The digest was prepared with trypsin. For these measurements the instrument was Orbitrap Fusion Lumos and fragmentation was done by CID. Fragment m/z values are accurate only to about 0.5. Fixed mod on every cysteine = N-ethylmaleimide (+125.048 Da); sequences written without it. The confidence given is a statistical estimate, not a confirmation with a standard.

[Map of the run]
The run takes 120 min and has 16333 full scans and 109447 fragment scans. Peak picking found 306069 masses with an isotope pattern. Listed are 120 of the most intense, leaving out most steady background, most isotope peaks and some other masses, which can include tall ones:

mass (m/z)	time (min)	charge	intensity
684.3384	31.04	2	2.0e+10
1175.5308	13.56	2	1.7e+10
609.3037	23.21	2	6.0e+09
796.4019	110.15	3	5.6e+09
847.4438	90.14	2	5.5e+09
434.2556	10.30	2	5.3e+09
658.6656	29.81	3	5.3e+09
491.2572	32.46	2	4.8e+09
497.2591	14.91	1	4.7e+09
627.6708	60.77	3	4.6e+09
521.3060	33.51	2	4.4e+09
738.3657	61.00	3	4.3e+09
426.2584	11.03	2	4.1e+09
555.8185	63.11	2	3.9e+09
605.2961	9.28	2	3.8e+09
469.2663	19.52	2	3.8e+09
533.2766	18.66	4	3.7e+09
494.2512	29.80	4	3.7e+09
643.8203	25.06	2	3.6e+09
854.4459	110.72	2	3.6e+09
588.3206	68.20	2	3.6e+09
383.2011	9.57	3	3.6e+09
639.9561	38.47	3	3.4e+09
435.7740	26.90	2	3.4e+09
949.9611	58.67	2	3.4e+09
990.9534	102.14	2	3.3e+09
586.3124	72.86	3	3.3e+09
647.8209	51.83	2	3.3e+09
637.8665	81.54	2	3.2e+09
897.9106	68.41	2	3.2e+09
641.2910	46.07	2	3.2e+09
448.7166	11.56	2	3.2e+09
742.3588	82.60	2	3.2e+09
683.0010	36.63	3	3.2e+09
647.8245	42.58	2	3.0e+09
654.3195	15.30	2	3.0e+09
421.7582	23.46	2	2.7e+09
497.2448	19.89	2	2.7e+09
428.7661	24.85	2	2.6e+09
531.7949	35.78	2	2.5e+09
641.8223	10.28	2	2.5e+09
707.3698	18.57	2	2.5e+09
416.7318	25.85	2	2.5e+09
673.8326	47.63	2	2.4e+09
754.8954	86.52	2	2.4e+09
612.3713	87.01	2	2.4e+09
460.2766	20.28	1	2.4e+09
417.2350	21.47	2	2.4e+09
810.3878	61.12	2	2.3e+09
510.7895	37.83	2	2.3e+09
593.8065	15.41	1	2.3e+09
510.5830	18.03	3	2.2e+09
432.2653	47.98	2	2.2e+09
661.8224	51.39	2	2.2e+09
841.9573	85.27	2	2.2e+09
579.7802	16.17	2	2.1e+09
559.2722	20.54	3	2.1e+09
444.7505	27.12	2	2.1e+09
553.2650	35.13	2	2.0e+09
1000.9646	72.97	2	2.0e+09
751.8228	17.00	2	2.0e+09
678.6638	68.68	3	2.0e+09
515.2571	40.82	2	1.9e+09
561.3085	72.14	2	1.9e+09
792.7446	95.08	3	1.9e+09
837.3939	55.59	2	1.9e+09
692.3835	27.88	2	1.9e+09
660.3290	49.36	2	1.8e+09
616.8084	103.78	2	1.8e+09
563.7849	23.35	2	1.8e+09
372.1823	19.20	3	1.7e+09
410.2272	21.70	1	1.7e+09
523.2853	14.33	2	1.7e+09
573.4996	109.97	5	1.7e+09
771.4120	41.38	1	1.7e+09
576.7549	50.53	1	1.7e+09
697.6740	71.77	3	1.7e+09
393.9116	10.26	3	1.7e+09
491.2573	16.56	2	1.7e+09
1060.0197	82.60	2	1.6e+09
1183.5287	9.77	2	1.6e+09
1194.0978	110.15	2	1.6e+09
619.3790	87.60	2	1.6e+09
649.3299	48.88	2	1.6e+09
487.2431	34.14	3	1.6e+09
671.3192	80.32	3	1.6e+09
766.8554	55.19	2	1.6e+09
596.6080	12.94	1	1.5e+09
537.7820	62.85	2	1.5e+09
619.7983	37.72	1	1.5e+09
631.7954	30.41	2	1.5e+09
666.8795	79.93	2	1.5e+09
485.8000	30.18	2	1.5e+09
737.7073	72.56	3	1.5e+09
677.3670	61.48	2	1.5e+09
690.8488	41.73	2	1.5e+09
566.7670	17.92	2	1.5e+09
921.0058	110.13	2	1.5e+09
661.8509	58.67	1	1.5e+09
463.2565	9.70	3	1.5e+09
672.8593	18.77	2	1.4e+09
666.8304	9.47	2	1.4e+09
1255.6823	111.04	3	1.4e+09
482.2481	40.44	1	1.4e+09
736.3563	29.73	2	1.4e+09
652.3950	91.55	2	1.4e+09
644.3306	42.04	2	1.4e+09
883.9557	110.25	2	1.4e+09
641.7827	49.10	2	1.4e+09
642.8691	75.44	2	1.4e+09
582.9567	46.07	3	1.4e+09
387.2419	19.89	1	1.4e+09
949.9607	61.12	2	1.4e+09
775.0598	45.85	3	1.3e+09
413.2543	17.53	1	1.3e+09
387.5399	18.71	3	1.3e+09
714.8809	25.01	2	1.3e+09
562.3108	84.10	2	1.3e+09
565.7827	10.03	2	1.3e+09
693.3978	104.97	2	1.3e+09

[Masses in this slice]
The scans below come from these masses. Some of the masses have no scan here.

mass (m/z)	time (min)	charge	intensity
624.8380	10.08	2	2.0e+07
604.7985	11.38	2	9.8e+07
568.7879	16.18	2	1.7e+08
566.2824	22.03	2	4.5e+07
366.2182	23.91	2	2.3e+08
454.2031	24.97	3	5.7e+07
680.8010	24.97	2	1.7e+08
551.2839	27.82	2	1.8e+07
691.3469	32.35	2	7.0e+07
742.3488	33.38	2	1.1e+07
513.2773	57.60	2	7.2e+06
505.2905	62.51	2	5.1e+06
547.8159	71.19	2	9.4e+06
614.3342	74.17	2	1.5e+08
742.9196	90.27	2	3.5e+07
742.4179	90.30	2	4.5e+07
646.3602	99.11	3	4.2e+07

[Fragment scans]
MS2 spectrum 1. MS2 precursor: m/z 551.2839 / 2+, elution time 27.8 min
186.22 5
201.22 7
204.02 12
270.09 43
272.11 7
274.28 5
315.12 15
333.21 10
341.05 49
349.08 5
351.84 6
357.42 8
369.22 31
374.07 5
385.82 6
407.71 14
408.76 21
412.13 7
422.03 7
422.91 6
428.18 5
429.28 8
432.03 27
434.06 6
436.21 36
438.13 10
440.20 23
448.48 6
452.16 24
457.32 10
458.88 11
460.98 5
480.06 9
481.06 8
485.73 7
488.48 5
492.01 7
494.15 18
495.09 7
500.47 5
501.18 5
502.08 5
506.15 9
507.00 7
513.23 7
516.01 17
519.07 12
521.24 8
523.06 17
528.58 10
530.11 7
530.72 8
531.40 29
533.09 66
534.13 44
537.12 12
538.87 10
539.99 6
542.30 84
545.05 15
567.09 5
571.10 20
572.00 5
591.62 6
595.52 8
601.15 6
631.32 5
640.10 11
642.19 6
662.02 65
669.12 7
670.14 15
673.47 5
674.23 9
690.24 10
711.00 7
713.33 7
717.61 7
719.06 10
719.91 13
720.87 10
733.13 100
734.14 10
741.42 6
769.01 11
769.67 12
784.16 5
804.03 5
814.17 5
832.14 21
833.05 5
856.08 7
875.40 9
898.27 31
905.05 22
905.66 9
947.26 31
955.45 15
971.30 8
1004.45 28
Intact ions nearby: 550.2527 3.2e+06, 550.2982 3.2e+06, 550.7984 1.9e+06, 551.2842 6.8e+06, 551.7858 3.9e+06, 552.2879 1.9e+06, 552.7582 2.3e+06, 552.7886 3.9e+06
Best candidate: PGDVAMVVEGK (99%)
Fragment annotation: 204.02 y(2) +GK | 333.21 y(3) +E | 432.03 y(4) +V | 662.02 y(6) +MV | 733.13 y(7) +A | 832.14 y(8) +V | 947.26 y(9) +D | 1004.45 y(10) +G | 270.09 b(3) +PGD | 369.22 b(4) +V | 440.20 b(5) +A | 571.10 b(6) +M | 670.14 b(7) +V | 898.27 b(9) +VE | 955.45 b(10) +G | 315.12 y(3)-H2O | 513.23 y(5)-H2O | 422.03 b(5)-H2O | 341.05 a(4) | 542.30 p-H2O++ | 572.00 b(6) isotope | 734.14 y(7) isotope | 833.05 y(8) isotope

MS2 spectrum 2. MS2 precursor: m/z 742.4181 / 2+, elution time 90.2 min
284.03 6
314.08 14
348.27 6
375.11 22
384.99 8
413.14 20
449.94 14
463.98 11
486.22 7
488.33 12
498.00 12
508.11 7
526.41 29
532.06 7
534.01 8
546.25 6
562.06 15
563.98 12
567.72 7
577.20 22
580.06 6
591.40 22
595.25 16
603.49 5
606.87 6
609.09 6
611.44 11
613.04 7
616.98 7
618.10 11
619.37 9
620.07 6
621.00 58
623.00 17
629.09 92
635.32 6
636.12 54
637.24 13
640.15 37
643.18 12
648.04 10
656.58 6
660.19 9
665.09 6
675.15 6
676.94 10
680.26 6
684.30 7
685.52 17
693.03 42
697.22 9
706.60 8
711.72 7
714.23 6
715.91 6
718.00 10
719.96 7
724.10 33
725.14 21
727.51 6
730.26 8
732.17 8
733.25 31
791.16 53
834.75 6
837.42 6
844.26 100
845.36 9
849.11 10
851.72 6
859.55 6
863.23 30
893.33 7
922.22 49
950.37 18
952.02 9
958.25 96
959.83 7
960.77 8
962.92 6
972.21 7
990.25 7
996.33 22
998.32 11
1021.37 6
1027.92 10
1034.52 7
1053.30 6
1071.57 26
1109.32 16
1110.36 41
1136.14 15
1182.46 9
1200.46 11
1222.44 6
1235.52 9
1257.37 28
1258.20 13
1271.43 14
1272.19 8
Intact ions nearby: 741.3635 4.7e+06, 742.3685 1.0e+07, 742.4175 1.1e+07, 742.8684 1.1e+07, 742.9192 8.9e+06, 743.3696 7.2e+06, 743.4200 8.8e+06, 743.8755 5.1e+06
Best candidate: VIAEINPQMLSLR (99%)
Fragment annotation: 375.11 y(3) +SLR | 488.33 y(4) +L | 619.37 y(5) +M | 844.26 y(7) +PQ | 958.25 y(8) +N | 1071.57 y(9) +I | 1200.46 y(10) +E | 1271.43 y(11) +A | 636.12 y(11)++ | 693.03 y(12)++ +I | 284.03 b(3) +VIA | 413.14 b(4) +E | 526.41 b(5) +I | 640.15 b(6) +N | 996.33 b(9) +PQM | 1109.32 b(10) +L | 730.26 y(6)-NH3 | 1182.46 y(10)-H2O | 508.11 b(5)-H2O | 384.99 a(4) | 733.25 p-H2O++ | 845.36 y(7) isotope

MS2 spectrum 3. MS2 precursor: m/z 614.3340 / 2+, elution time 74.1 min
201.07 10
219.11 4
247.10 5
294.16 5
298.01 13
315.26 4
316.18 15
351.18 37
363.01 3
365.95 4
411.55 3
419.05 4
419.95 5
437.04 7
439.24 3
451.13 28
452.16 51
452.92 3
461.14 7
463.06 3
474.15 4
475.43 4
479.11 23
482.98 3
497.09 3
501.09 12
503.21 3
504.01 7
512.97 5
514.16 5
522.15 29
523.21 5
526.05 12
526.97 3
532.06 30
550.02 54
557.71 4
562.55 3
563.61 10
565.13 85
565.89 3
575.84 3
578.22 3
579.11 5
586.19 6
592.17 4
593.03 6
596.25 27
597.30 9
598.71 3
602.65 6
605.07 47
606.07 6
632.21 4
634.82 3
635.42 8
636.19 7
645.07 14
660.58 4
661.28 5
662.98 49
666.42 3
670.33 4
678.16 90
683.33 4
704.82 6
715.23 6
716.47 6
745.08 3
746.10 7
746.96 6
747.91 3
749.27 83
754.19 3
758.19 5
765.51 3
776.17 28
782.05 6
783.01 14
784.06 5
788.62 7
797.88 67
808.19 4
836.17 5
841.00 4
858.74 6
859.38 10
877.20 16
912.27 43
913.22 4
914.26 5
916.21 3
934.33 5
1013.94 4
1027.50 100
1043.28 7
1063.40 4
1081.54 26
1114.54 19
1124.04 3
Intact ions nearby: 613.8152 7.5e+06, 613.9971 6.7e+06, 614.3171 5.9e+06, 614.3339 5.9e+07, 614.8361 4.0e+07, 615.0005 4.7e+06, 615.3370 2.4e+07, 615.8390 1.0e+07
Best candidate: LSDYAIITGFK (99%)
Fragment annotation: 351.18 y(3) +GFK | 452.16 y(4) +T | 565.13 y(5) +I | 678.16 y(6) +I | 749.27 y(7) +A | 912.27 y(8) +Y | 1027.50 y(9) +D | 1114.54 y(10) +S | 201.07 b(2) +LS | 316.18 b(3) +D | 479.11 b(4) +Y | 550.02 b(5) +A | 662.98 b(6) +I | 776.17 b(7) +I | 877.20 b(8) +T | 934.33 b(9) +G | 1081.54 b(10) +F | 298.01 b(3)-H2O | 461.14 b(4)-H2O | 532.06 b(5)-H2O | 645.07 b(6)-H2O | 758.19 b(7)-H2O | 859.38 b(8)-H2O | 916.21 b(9)-H2O | 1063.40 b(10)-H2O | 451.13 a(4) | 522.15 a(5) | 605.07 p-H2O++ | 913.22 y(8) isotope

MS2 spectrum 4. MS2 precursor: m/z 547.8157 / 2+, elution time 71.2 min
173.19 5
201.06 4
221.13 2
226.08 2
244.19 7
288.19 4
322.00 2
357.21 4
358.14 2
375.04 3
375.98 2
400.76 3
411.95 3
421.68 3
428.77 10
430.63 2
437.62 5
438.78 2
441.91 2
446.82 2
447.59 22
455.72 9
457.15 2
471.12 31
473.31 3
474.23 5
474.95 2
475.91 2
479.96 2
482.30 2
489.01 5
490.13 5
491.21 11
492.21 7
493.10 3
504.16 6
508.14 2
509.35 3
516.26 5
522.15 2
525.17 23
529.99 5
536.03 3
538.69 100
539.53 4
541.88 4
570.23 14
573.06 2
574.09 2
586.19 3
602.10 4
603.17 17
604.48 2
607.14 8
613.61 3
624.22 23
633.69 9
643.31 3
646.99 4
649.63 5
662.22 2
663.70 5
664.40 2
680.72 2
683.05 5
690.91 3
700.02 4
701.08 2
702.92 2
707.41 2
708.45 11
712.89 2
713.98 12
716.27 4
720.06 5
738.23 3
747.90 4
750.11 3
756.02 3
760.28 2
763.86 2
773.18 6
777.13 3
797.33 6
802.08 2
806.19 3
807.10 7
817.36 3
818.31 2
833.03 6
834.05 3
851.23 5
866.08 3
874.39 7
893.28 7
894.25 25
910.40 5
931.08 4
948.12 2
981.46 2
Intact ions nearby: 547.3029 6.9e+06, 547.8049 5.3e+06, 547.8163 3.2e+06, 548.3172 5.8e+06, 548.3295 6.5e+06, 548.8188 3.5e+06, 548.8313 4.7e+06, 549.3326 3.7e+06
Best candidate: YGTGLVFLPK (99%)
Fragment annotation: 357.21 y(3) +LPK | 504.16 y(4) +F | 603.17 y(5) +V | 716.27 y(6) +L | 874.39 y(8) +TG | 322.00 b(3) +YGT | 738.23 b(7) | 851.23 b(8) +L | 428.77 y(8)-H2O++ | 538.69 p-H2O++

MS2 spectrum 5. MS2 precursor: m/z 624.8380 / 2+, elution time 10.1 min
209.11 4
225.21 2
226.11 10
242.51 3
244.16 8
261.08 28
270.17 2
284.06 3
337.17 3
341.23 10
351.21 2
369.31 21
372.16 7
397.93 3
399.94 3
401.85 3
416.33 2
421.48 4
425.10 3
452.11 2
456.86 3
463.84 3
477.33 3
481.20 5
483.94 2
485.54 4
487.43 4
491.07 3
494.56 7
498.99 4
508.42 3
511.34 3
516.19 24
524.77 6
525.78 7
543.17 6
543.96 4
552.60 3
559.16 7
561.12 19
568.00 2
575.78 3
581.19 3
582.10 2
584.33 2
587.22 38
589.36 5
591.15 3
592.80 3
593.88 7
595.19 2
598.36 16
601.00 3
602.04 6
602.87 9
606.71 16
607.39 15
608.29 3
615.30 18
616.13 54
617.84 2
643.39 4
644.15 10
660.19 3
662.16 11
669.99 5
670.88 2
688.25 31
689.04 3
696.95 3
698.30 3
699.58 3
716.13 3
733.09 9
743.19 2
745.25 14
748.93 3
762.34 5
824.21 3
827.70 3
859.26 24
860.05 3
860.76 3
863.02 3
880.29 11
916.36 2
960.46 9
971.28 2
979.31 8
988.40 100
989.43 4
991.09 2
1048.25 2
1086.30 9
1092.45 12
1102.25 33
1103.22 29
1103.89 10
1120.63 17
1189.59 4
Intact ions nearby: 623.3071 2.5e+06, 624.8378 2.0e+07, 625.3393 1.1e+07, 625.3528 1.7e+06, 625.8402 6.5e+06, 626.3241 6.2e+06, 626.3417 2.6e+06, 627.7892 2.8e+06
Best candidate: RIVFATGNENK (99%)
Fragment annotation: 261.08 y(2) +NK | 561.12 y(5) +GNE | 662.16 y(6) +T | 733.09 y(7) +A | 880.29 y(8) +F | 979.31 y(9) +V | 1092.45 y(10) +I | 270.17 b(2) +RI | 369.31 b(3) +V | 516.19 b(4) +F | 587.22 b(5) +A | 688.25 b(6) +T | 745.25 b(7) +G | 859.26 b(8) +N | 988.40 b(9) +E | 1102.25 b(10) +N | 543.17 y(5)-H2O | 644.15 y(6)-H2O | 351.21 b(3)-H2O | 971.28 b(9)-NH3 | 341.23 a(3) | 616.13 p-H2O++ | 989.43 b(9) isotope | 1103.22 b(10) isotope

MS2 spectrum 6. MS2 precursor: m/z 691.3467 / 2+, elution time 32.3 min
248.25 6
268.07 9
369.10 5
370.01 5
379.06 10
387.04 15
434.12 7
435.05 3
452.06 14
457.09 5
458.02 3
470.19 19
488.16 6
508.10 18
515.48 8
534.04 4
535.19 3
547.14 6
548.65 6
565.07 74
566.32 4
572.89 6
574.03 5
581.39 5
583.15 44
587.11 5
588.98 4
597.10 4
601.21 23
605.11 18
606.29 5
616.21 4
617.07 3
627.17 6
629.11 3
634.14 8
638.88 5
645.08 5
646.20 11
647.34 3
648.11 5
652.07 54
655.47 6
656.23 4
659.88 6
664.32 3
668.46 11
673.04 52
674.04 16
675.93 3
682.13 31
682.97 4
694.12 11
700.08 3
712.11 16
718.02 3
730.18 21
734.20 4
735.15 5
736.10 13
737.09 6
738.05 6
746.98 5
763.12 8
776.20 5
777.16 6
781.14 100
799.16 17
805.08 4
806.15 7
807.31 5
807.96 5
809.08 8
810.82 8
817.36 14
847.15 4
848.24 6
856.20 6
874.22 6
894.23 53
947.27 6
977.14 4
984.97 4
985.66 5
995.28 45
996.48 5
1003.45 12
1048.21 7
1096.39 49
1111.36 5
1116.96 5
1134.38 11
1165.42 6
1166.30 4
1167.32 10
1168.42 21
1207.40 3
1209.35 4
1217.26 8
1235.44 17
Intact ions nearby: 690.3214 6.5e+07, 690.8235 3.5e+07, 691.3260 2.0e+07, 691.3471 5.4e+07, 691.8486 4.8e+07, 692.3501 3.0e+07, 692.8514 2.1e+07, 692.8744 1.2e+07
Best candidate: ATITTIESGEMTK (99%)
Fragment annotation: 379.06 y(3) +MTK | 508.10 y(4) +E | 565.07 y(5) +G | 652.07 y(6) +S | 781.14 y(7) +E | 894.23 y(8) +I | 995.28 y(9) +T | 1096.39 y(10) +T | 1209.35 y(11) +I | 605.11 y(11)++ | 387.04 b(4) | 488.16 b(5) +T | 601.21 b(6) +I | 730.18 b(7) +E | 817.36 b(8) +S | 874.22 b(9) +G | 1003.45 b(10) +E | 1134.38 b(11) +M | 1235.44 b(12) +T | 547.14 y(5)-H2O | 634.14 y(6)-H2O | 763.12 y(7)-H2O | 268.07 b(3)-H2O | 369.10 b(4)-H2O | 470.19 b(5)-H2O | 583.15 b(6)-H2O | 799.16 b(8)-H2O | 856.20 b(9)-H2O | 1207.40 a(12) | 682.13 p-H2O++

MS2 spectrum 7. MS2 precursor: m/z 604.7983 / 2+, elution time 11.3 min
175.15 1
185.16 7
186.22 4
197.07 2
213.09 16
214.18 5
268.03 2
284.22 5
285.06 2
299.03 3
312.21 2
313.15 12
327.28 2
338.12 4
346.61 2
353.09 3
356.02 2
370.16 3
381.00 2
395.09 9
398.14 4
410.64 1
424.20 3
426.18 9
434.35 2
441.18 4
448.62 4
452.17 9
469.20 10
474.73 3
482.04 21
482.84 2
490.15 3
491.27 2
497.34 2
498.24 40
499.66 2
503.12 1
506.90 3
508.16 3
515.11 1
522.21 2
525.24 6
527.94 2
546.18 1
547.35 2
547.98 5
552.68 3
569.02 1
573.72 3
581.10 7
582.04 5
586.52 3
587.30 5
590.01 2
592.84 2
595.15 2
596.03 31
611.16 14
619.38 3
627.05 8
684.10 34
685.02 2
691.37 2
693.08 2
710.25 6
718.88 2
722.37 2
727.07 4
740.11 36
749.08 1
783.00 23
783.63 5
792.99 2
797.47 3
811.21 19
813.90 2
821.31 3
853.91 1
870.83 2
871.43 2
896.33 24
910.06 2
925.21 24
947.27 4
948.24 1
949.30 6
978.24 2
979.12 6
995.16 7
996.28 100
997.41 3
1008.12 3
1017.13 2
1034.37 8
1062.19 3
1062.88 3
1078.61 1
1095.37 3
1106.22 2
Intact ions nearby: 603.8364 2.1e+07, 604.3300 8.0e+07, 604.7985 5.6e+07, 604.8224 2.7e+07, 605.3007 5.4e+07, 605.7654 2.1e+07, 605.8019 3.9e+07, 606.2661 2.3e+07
Best candidate: IVANAEESGYR (99%)
Fragment annotation: 338.12 y(2) +YR | 395.09 y(3) +G | 482.04 y(4) +S | 611.16 y(5) +E | 740.11 y(6) +E | 811.21 y(7) +A | 925.21 y(8) +N | 996.28 y(9) +A | 1095.37 y(10) +V | 213.09 b(2) +IV | 284.22 b(3) +A | 398.14 b(4) +N | 469.20 b(5) +A | 1034.37 b(10) | 381.00 b(4)-NH3 | 452.17 b(5)-NH3 | 581.10 b(6)-NH3 | 710.25 b(7)-NH3 | 370.16 a(4) | 441.18 a(5) | 596.03 p-H2O++ | 997.41 y(9) isotope

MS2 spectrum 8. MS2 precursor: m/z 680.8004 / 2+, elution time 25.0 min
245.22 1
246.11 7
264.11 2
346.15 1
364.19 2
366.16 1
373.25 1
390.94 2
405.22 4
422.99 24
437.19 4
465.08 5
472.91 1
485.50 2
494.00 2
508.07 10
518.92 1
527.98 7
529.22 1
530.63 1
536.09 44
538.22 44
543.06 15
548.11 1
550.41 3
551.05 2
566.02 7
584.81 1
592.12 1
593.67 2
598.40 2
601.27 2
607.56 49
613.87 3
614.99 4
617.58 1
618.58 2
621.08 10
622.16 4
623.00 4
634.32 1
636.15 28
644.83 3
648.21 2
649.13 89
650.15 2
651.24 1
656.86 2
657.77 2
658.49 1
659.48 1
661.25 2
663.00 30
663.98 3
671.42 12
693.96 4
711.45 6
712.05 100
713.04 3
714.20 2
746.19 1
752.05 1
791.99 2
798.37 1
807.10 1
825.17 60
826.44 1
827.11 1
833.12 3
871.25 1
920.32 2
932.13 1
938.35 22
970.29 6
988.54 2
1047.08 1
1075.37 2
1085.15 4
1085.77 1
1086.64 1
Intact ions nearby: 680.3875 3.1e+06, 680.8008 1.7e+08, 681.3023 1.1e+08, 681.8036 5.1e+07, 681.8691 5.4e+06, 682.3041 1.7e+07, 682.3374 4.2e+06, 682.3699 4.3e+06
Best candidate: GCHILPSHDEGA (99%)
Fragment annotation: 390.94 y(4) | 527.98 y(5) +H | 614.99 y(6) +S | 712.05 y(7) +P | 825.17 y(8) +L | 938.35 y(9) +I | 1075.37 y(10) +H | 538.22 y(10)++ | 422.99 b(3) +GCH | 536.09 b(4) +I | 649.13 b(5) +L | 833.12 b(7) +PS | 970.29 b(8) +H | 543.06 b(9)++ +D | 607.56 b(10)++ +E | 636.15 b(11)++ +G | 508.07 a(4) | 621.08 a(5) | 671.42 p-H2O++ | 650.15 b(5) isotope | 713.04 y(7) isotope

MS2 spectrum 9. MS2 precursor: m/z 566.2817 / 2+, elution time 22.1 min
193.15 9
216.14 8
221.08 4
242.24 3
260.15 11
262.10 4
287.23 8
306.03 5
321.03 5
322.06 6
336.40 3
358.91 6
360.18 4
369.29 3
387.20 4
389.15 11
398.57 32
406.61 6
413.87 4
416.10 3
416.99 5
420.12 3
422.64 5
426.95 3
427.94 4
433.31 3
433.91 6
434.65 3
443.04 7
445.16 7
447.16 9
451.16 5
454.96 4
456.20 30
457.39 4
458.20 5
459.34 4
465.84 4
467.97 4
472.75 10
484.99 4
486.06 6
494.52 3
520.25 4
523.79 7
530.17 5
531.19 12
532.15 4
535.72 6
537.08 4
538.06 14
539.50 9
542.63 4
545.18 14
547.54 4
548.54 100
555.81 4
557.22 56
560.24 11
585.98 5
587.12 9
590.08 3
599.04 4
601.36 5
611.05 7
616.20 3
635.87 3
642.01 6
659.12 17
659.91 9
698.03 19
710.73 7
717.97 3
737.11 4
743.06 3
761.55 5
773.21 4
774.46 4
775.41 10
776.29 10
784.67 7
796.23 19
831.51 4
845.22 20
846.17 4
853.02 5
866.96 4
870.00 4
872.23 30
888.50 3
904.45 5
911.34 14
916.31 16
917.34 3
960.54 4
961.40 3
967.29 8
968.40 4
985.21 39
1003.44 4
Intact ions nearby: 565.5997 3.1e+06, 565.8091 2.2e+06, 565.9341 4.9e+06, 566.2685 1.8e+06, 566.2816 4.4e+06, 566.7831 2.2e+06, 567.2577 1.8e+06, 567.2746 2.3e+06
Best candidate: GYDHNWVLK (99%)
Fragment annotation: 260.15 y(2) +LK | 545.18 y(4) +WV | 659.12 y(5) +N | 796.23 y(6) +H | 398.57 y(6)++ | 911.34 y(7) +D | 456.20 y(7)++ | 221.08 b(2) +GY | 587.12 b(5) +DHN | 773.21 b(6) +W | 872.23 b(7) +V | 985.21 b(8) +L | 454.96 b(4)-H2O | 967.29 b(8)-H2O | 557.22 p-H2O++

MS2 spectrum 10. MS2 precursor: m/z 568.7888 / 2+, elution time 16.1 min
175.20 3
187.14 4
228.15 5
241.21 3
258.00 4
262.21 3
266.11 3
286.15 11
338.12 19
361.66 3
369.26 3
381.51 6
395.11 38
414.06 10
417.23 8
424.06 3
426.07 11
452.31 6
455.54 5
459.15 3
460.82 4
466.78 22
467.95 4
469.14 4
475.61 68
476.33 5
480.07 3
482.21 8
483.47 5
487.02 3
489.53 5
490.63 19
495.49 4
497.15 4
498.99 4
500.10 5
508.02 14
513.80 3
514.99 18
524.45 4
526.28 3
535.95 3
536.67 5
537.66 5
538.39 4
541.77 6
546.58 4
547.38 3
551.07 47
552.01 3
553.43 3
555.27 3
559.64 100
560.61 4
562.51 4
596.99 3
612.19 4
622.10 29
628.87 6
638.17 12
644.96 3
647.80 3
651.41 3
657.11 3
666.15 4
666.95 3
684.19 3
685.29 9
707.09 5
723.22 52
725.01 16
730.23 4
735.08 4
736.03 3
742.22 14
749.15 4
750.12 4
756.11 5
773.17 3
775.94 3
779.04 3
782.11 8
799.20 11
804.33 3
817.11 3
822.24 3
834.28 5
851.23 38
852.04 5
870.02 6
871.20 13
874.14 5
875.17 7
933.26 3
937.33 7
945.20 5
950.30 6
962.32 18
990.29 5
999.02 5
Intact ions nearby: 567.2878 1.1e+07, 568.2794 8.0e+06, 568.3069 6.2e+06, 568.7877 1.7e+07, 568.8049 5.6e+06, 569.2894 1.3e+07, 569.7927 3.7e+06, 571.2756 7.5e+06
Best candidate: GEVQTNLGYR (99%)
Fragment annotation: 338.12 y(2) +YR | 395.11 y(3) +G | 508.02 y(4) +L | 622.10 y(5) +N | 723.22 y(6) +T | 851.23 y(7) +Q | 426.07 y(7)++ | 950.30 y(8) +V | 475.61 y(8)++ | 286.15 b(3) +GEV | 414.06 b(4) +Q | 514.99 b(5) +T | 742.22 b(7) +NL | 799.20 b(8) +G | 962.32 b(9) +Y | 417.23 y(7)-H2O++ | 466.78 y(8)-H2O++ | 497.15 b(5)-H2O | 612.19 b(6)-NH3 | 782.11 b(8)-NH3 | 258.00 a(3) | 559.64 p-H2O++ | 852.04 y(7) isotope

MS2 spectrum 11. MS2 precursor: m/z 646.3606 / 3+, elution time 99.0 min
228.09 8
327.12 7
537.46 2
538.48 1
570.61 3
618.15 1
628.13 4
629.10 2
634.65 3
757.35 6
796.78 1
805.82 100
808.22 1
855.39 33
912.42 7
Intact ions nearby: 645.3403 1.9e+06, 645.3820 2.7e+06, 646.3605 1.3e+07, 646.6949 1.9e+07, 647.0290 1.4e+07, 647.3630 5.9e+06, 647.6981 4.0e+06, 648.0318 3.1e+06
Best candidate: INVPTIFVSGGPMLAGHVK (60%); or something else (40%)
Fragment annotation: 805.82 y(16)++ | 855.39 y(17)++ +V | 570.61 y(17)+++ | 912.42 y(18)++ +N | 228.09 b(2) +IN | 327.12 b(3) +V

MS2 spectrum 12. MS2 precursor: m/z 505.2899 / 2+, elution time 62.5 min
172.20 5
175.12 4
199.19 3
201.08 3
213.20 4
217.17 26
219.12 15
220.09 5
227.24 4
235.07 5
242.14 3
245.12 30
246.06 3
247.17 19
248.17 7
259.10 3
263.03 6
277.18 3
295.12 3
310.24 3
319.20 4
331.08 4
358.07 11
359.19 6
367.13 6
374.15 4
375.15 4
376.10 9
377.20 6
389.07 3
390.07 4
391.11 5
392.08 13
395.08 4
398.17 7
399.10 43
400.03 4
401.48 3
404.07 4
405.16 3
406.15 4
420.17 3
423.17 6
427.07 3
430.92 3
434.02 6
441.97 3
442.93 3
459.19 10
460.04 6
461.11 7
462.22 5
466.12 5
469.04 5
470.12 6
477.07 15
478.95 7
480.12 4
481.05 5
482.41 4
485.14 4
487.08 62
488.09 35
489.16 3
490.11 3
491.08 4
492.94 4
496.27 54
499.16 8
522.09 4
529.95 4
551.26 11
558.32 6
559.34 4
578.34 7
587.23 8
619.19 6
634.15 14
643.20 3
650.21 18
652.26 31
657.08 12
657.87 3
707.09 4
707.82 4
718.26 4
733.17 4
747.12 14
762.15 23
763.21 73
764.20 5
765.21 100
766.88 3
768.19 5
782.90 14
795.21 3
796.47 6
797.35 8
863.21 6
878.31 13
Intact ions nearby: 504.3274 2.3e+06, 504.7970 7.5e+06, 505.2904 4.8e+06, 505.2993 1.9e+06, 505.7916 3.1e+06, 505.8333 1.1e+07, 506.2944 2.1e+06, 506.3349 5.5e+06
Best candidate: MLLEFKTK (99%)
Fragment annotation: 376.10 y(3) +KTK | 652.26 y(5) +EF | 765.21 y(6) +L | 878.31 y(7) +L | 245.12 b(2) +ML | 358.07 b(3) +L | 487.08 b(4) +E | 634.15 b(5) +F | 762.15 b(6) +K | 863.21 b(7) +T | 496.27 p-H2O++

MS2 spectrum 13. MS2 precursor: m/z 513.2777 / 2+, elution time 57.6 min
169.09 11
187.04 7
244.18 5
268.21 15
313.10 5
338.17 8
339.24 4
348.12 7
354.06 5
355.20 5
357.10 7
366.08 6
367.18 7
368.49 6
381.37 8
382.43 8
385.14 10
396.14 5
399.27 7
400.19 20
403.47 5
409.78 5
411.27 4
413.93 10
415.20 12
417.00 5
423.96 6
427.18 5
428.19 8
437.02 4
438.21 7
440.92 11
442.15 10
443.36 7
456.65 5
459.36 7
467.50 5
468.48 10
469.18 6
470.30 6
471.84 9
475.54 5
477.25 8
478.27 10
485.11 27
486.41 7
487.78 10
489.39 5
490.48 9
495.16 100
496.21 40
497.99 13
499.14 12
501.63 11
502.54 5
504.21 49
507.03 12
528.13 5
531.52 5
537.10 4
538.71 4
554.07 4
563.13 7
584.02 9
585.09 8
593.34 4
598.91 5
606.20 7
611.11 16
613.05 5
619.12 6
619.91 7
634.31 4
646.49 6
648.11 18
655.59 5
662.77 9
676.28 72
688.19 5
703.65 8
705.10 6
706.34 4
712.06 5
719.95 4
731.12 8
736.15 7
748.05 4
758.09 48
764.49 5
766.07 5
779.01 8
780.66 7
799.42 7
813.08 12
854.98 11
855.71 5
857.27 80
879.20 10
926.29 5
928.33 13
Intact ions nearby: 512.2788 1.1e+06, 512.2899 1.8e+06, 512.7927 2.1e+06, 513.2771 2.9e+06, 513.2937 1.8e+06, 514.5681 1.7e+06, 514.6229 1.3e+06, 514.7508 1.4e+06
Best candidate: PAVFLGYMK (99%)
Fragment annotation: 440.92 y(3) +YMK | 497.99 y(4) +G | 611.11 y(5) +L | 758.09 y(6) +F | 857.27 y(7) +V | 928.33 y(8) +A | 169.09 b(2) +PA | 268.21 b(3) +V | 415.20 b(4) +F | 528.13 b(5) +L | 879.20 b(8) +GYM | 423.96 y(3)-NH3 | 504.21 p-H2O++

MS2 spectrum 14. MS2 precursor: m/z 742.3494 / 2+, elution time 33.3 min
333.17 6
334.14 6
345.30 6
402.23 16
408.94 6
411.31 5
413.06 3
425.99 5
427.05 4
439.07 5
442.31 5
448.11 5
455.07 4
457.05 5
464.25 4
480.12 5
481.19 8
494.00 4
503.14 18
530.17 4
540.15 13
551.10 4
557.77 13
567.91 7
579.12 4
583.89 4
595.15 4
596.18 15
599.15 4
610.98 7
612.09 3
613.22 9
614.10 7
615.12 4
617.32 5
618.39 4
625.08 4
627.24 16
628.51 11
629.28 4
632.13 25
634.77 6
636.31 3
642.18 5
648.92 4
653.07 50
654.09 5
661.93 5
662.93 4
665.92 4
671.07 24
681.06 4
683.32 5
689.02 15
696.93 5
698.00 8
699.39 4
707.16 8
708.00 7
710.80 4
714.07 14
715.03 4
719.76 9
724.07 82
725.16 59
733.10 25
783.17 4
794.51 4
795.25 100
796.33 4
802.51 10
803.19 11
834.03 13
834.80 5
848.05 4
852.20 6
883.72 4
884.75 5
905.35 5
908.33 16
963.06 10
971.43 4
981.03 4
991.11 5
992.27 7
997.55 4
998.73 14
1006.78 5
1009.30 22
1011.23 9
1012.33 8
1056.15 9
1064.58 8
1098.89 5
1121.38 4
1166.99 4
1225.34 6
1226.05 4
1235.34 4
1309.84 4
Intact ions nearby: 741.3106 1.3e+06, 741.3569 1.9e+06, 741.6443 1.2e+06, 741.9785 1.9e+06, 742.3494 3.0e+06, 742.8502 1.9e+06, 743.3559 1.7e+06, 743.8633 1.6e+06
Best candidate: EESETIYETGGLR (99%)
Fragment annotation: 402.23 y(4) | 503.14 y(5) +T | 632.13 y(6) +E | 795.25 y(7) +Y | 908.33 y(8) +I | 1009.30 y(9) +T | 613.22 y(11)++ +SE | 689.02 b(6) | 852.20 b(7) +Y | 457.05 b(4)-H2O | 671.07 b(6)-H2O | 733.10 p-H2O++ | 796.33 y(7) isotope

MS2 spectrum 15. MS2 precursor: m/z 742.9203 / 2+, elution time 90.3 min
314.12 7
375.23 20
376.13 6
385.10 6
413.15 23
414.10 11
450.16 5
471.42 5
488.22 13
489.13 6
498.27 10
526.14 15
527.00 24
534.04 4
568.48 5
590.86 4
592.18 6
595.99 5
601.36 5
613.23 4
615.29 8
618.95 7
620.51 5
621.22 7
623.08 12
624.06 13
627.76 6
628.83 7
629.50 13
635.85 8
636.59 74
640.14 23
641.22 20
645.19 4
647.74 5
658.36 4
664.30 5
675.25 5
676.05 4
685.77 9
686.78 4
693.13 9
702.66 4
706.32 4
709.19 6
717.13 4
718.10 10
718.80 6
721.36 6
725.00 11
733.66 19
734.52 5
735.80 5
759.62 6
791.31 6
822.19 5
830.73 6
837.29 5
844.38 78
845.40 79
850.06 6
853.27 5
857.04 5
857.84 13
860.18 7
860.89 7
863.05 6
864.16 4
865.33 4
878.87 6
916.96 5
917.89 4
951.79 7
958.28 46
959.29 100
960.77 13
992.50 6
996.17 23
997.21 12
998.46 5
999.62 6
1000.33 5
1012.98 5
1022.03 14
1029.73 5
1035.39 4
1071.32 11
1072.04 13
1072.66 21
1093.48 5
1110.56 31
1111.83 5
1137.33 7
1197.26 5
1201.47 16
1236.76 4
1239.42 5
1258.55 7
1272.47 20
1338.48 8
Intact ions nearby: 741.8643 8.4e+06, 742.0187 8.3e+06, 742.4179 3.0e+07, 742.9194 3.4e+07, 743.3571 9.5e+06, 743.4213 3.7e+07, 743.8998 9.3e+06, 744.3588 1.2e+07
Compared with scan 2, the neutral mass is about 1.00 Da heavier. The peaks in common include scan 2's b(4), b(5), y(3), y(4), y(7), y(11)++ and y(12)++.
Best candidate: VIAEIN[Deamidated]PQMLSLR (70%); or VIAEINPQMLSLR selected as M+1 (15%); or something else (15%)
The 1 Da shift has two readings: isotope or deamidation.
Fragment annotation under the best match: 375.23 y(3) +SLR | 488.22 y(4) +L | 844.38 y(7) +PQM | 959.29 y(8) +N[Deamidated] | 1072.66 y(9) +I | 1201.47 y(10) +E | 1272.47 y(11) +A | 636.59 y(11)++ | 693.13 y(12)++ +I | 413.15 b(4) | 526.14 b(5) +I | 1110.56 b(10) | 721.36 b(7)-NH3 | 1093.48 b(10)-NH3 | 385.10 a(4) | 498.27 a(5) | 733.66 p-H2O++ | 376.13 y(3) isotope

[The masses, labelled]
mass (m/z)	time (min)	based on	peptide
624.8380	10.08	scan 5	RIVFATGNENK
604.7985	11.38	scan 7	IVANAEESGYR
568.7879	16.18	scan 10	GEVQTNLGYR
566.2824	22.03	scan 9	GYDHNWVLK
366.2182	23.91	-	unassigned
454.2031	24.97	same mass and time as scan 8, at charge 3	GCHILPSHDEGA
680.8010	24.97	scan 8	GCHILPSHDEGA
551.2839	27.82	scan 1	PGDVAMVVEGK
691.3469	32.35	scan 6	ATITTIESGEMTK
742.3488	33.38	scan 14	EESETIYETGGLR
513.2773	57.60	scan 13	PAVFLGYMK
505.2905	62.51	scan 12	MLLEFKTK
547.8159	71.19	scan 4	YGTGLVFLPK
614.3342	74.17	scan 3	LSDYAIITGFK
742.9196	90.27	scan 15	VIAEIN[Deamidated]PQMLSLR (uncertain)
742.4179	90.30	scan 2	VIAEINPQMLSLR
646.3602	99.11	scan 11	INVPTIFVSGGPMLAGHVK (uncertain)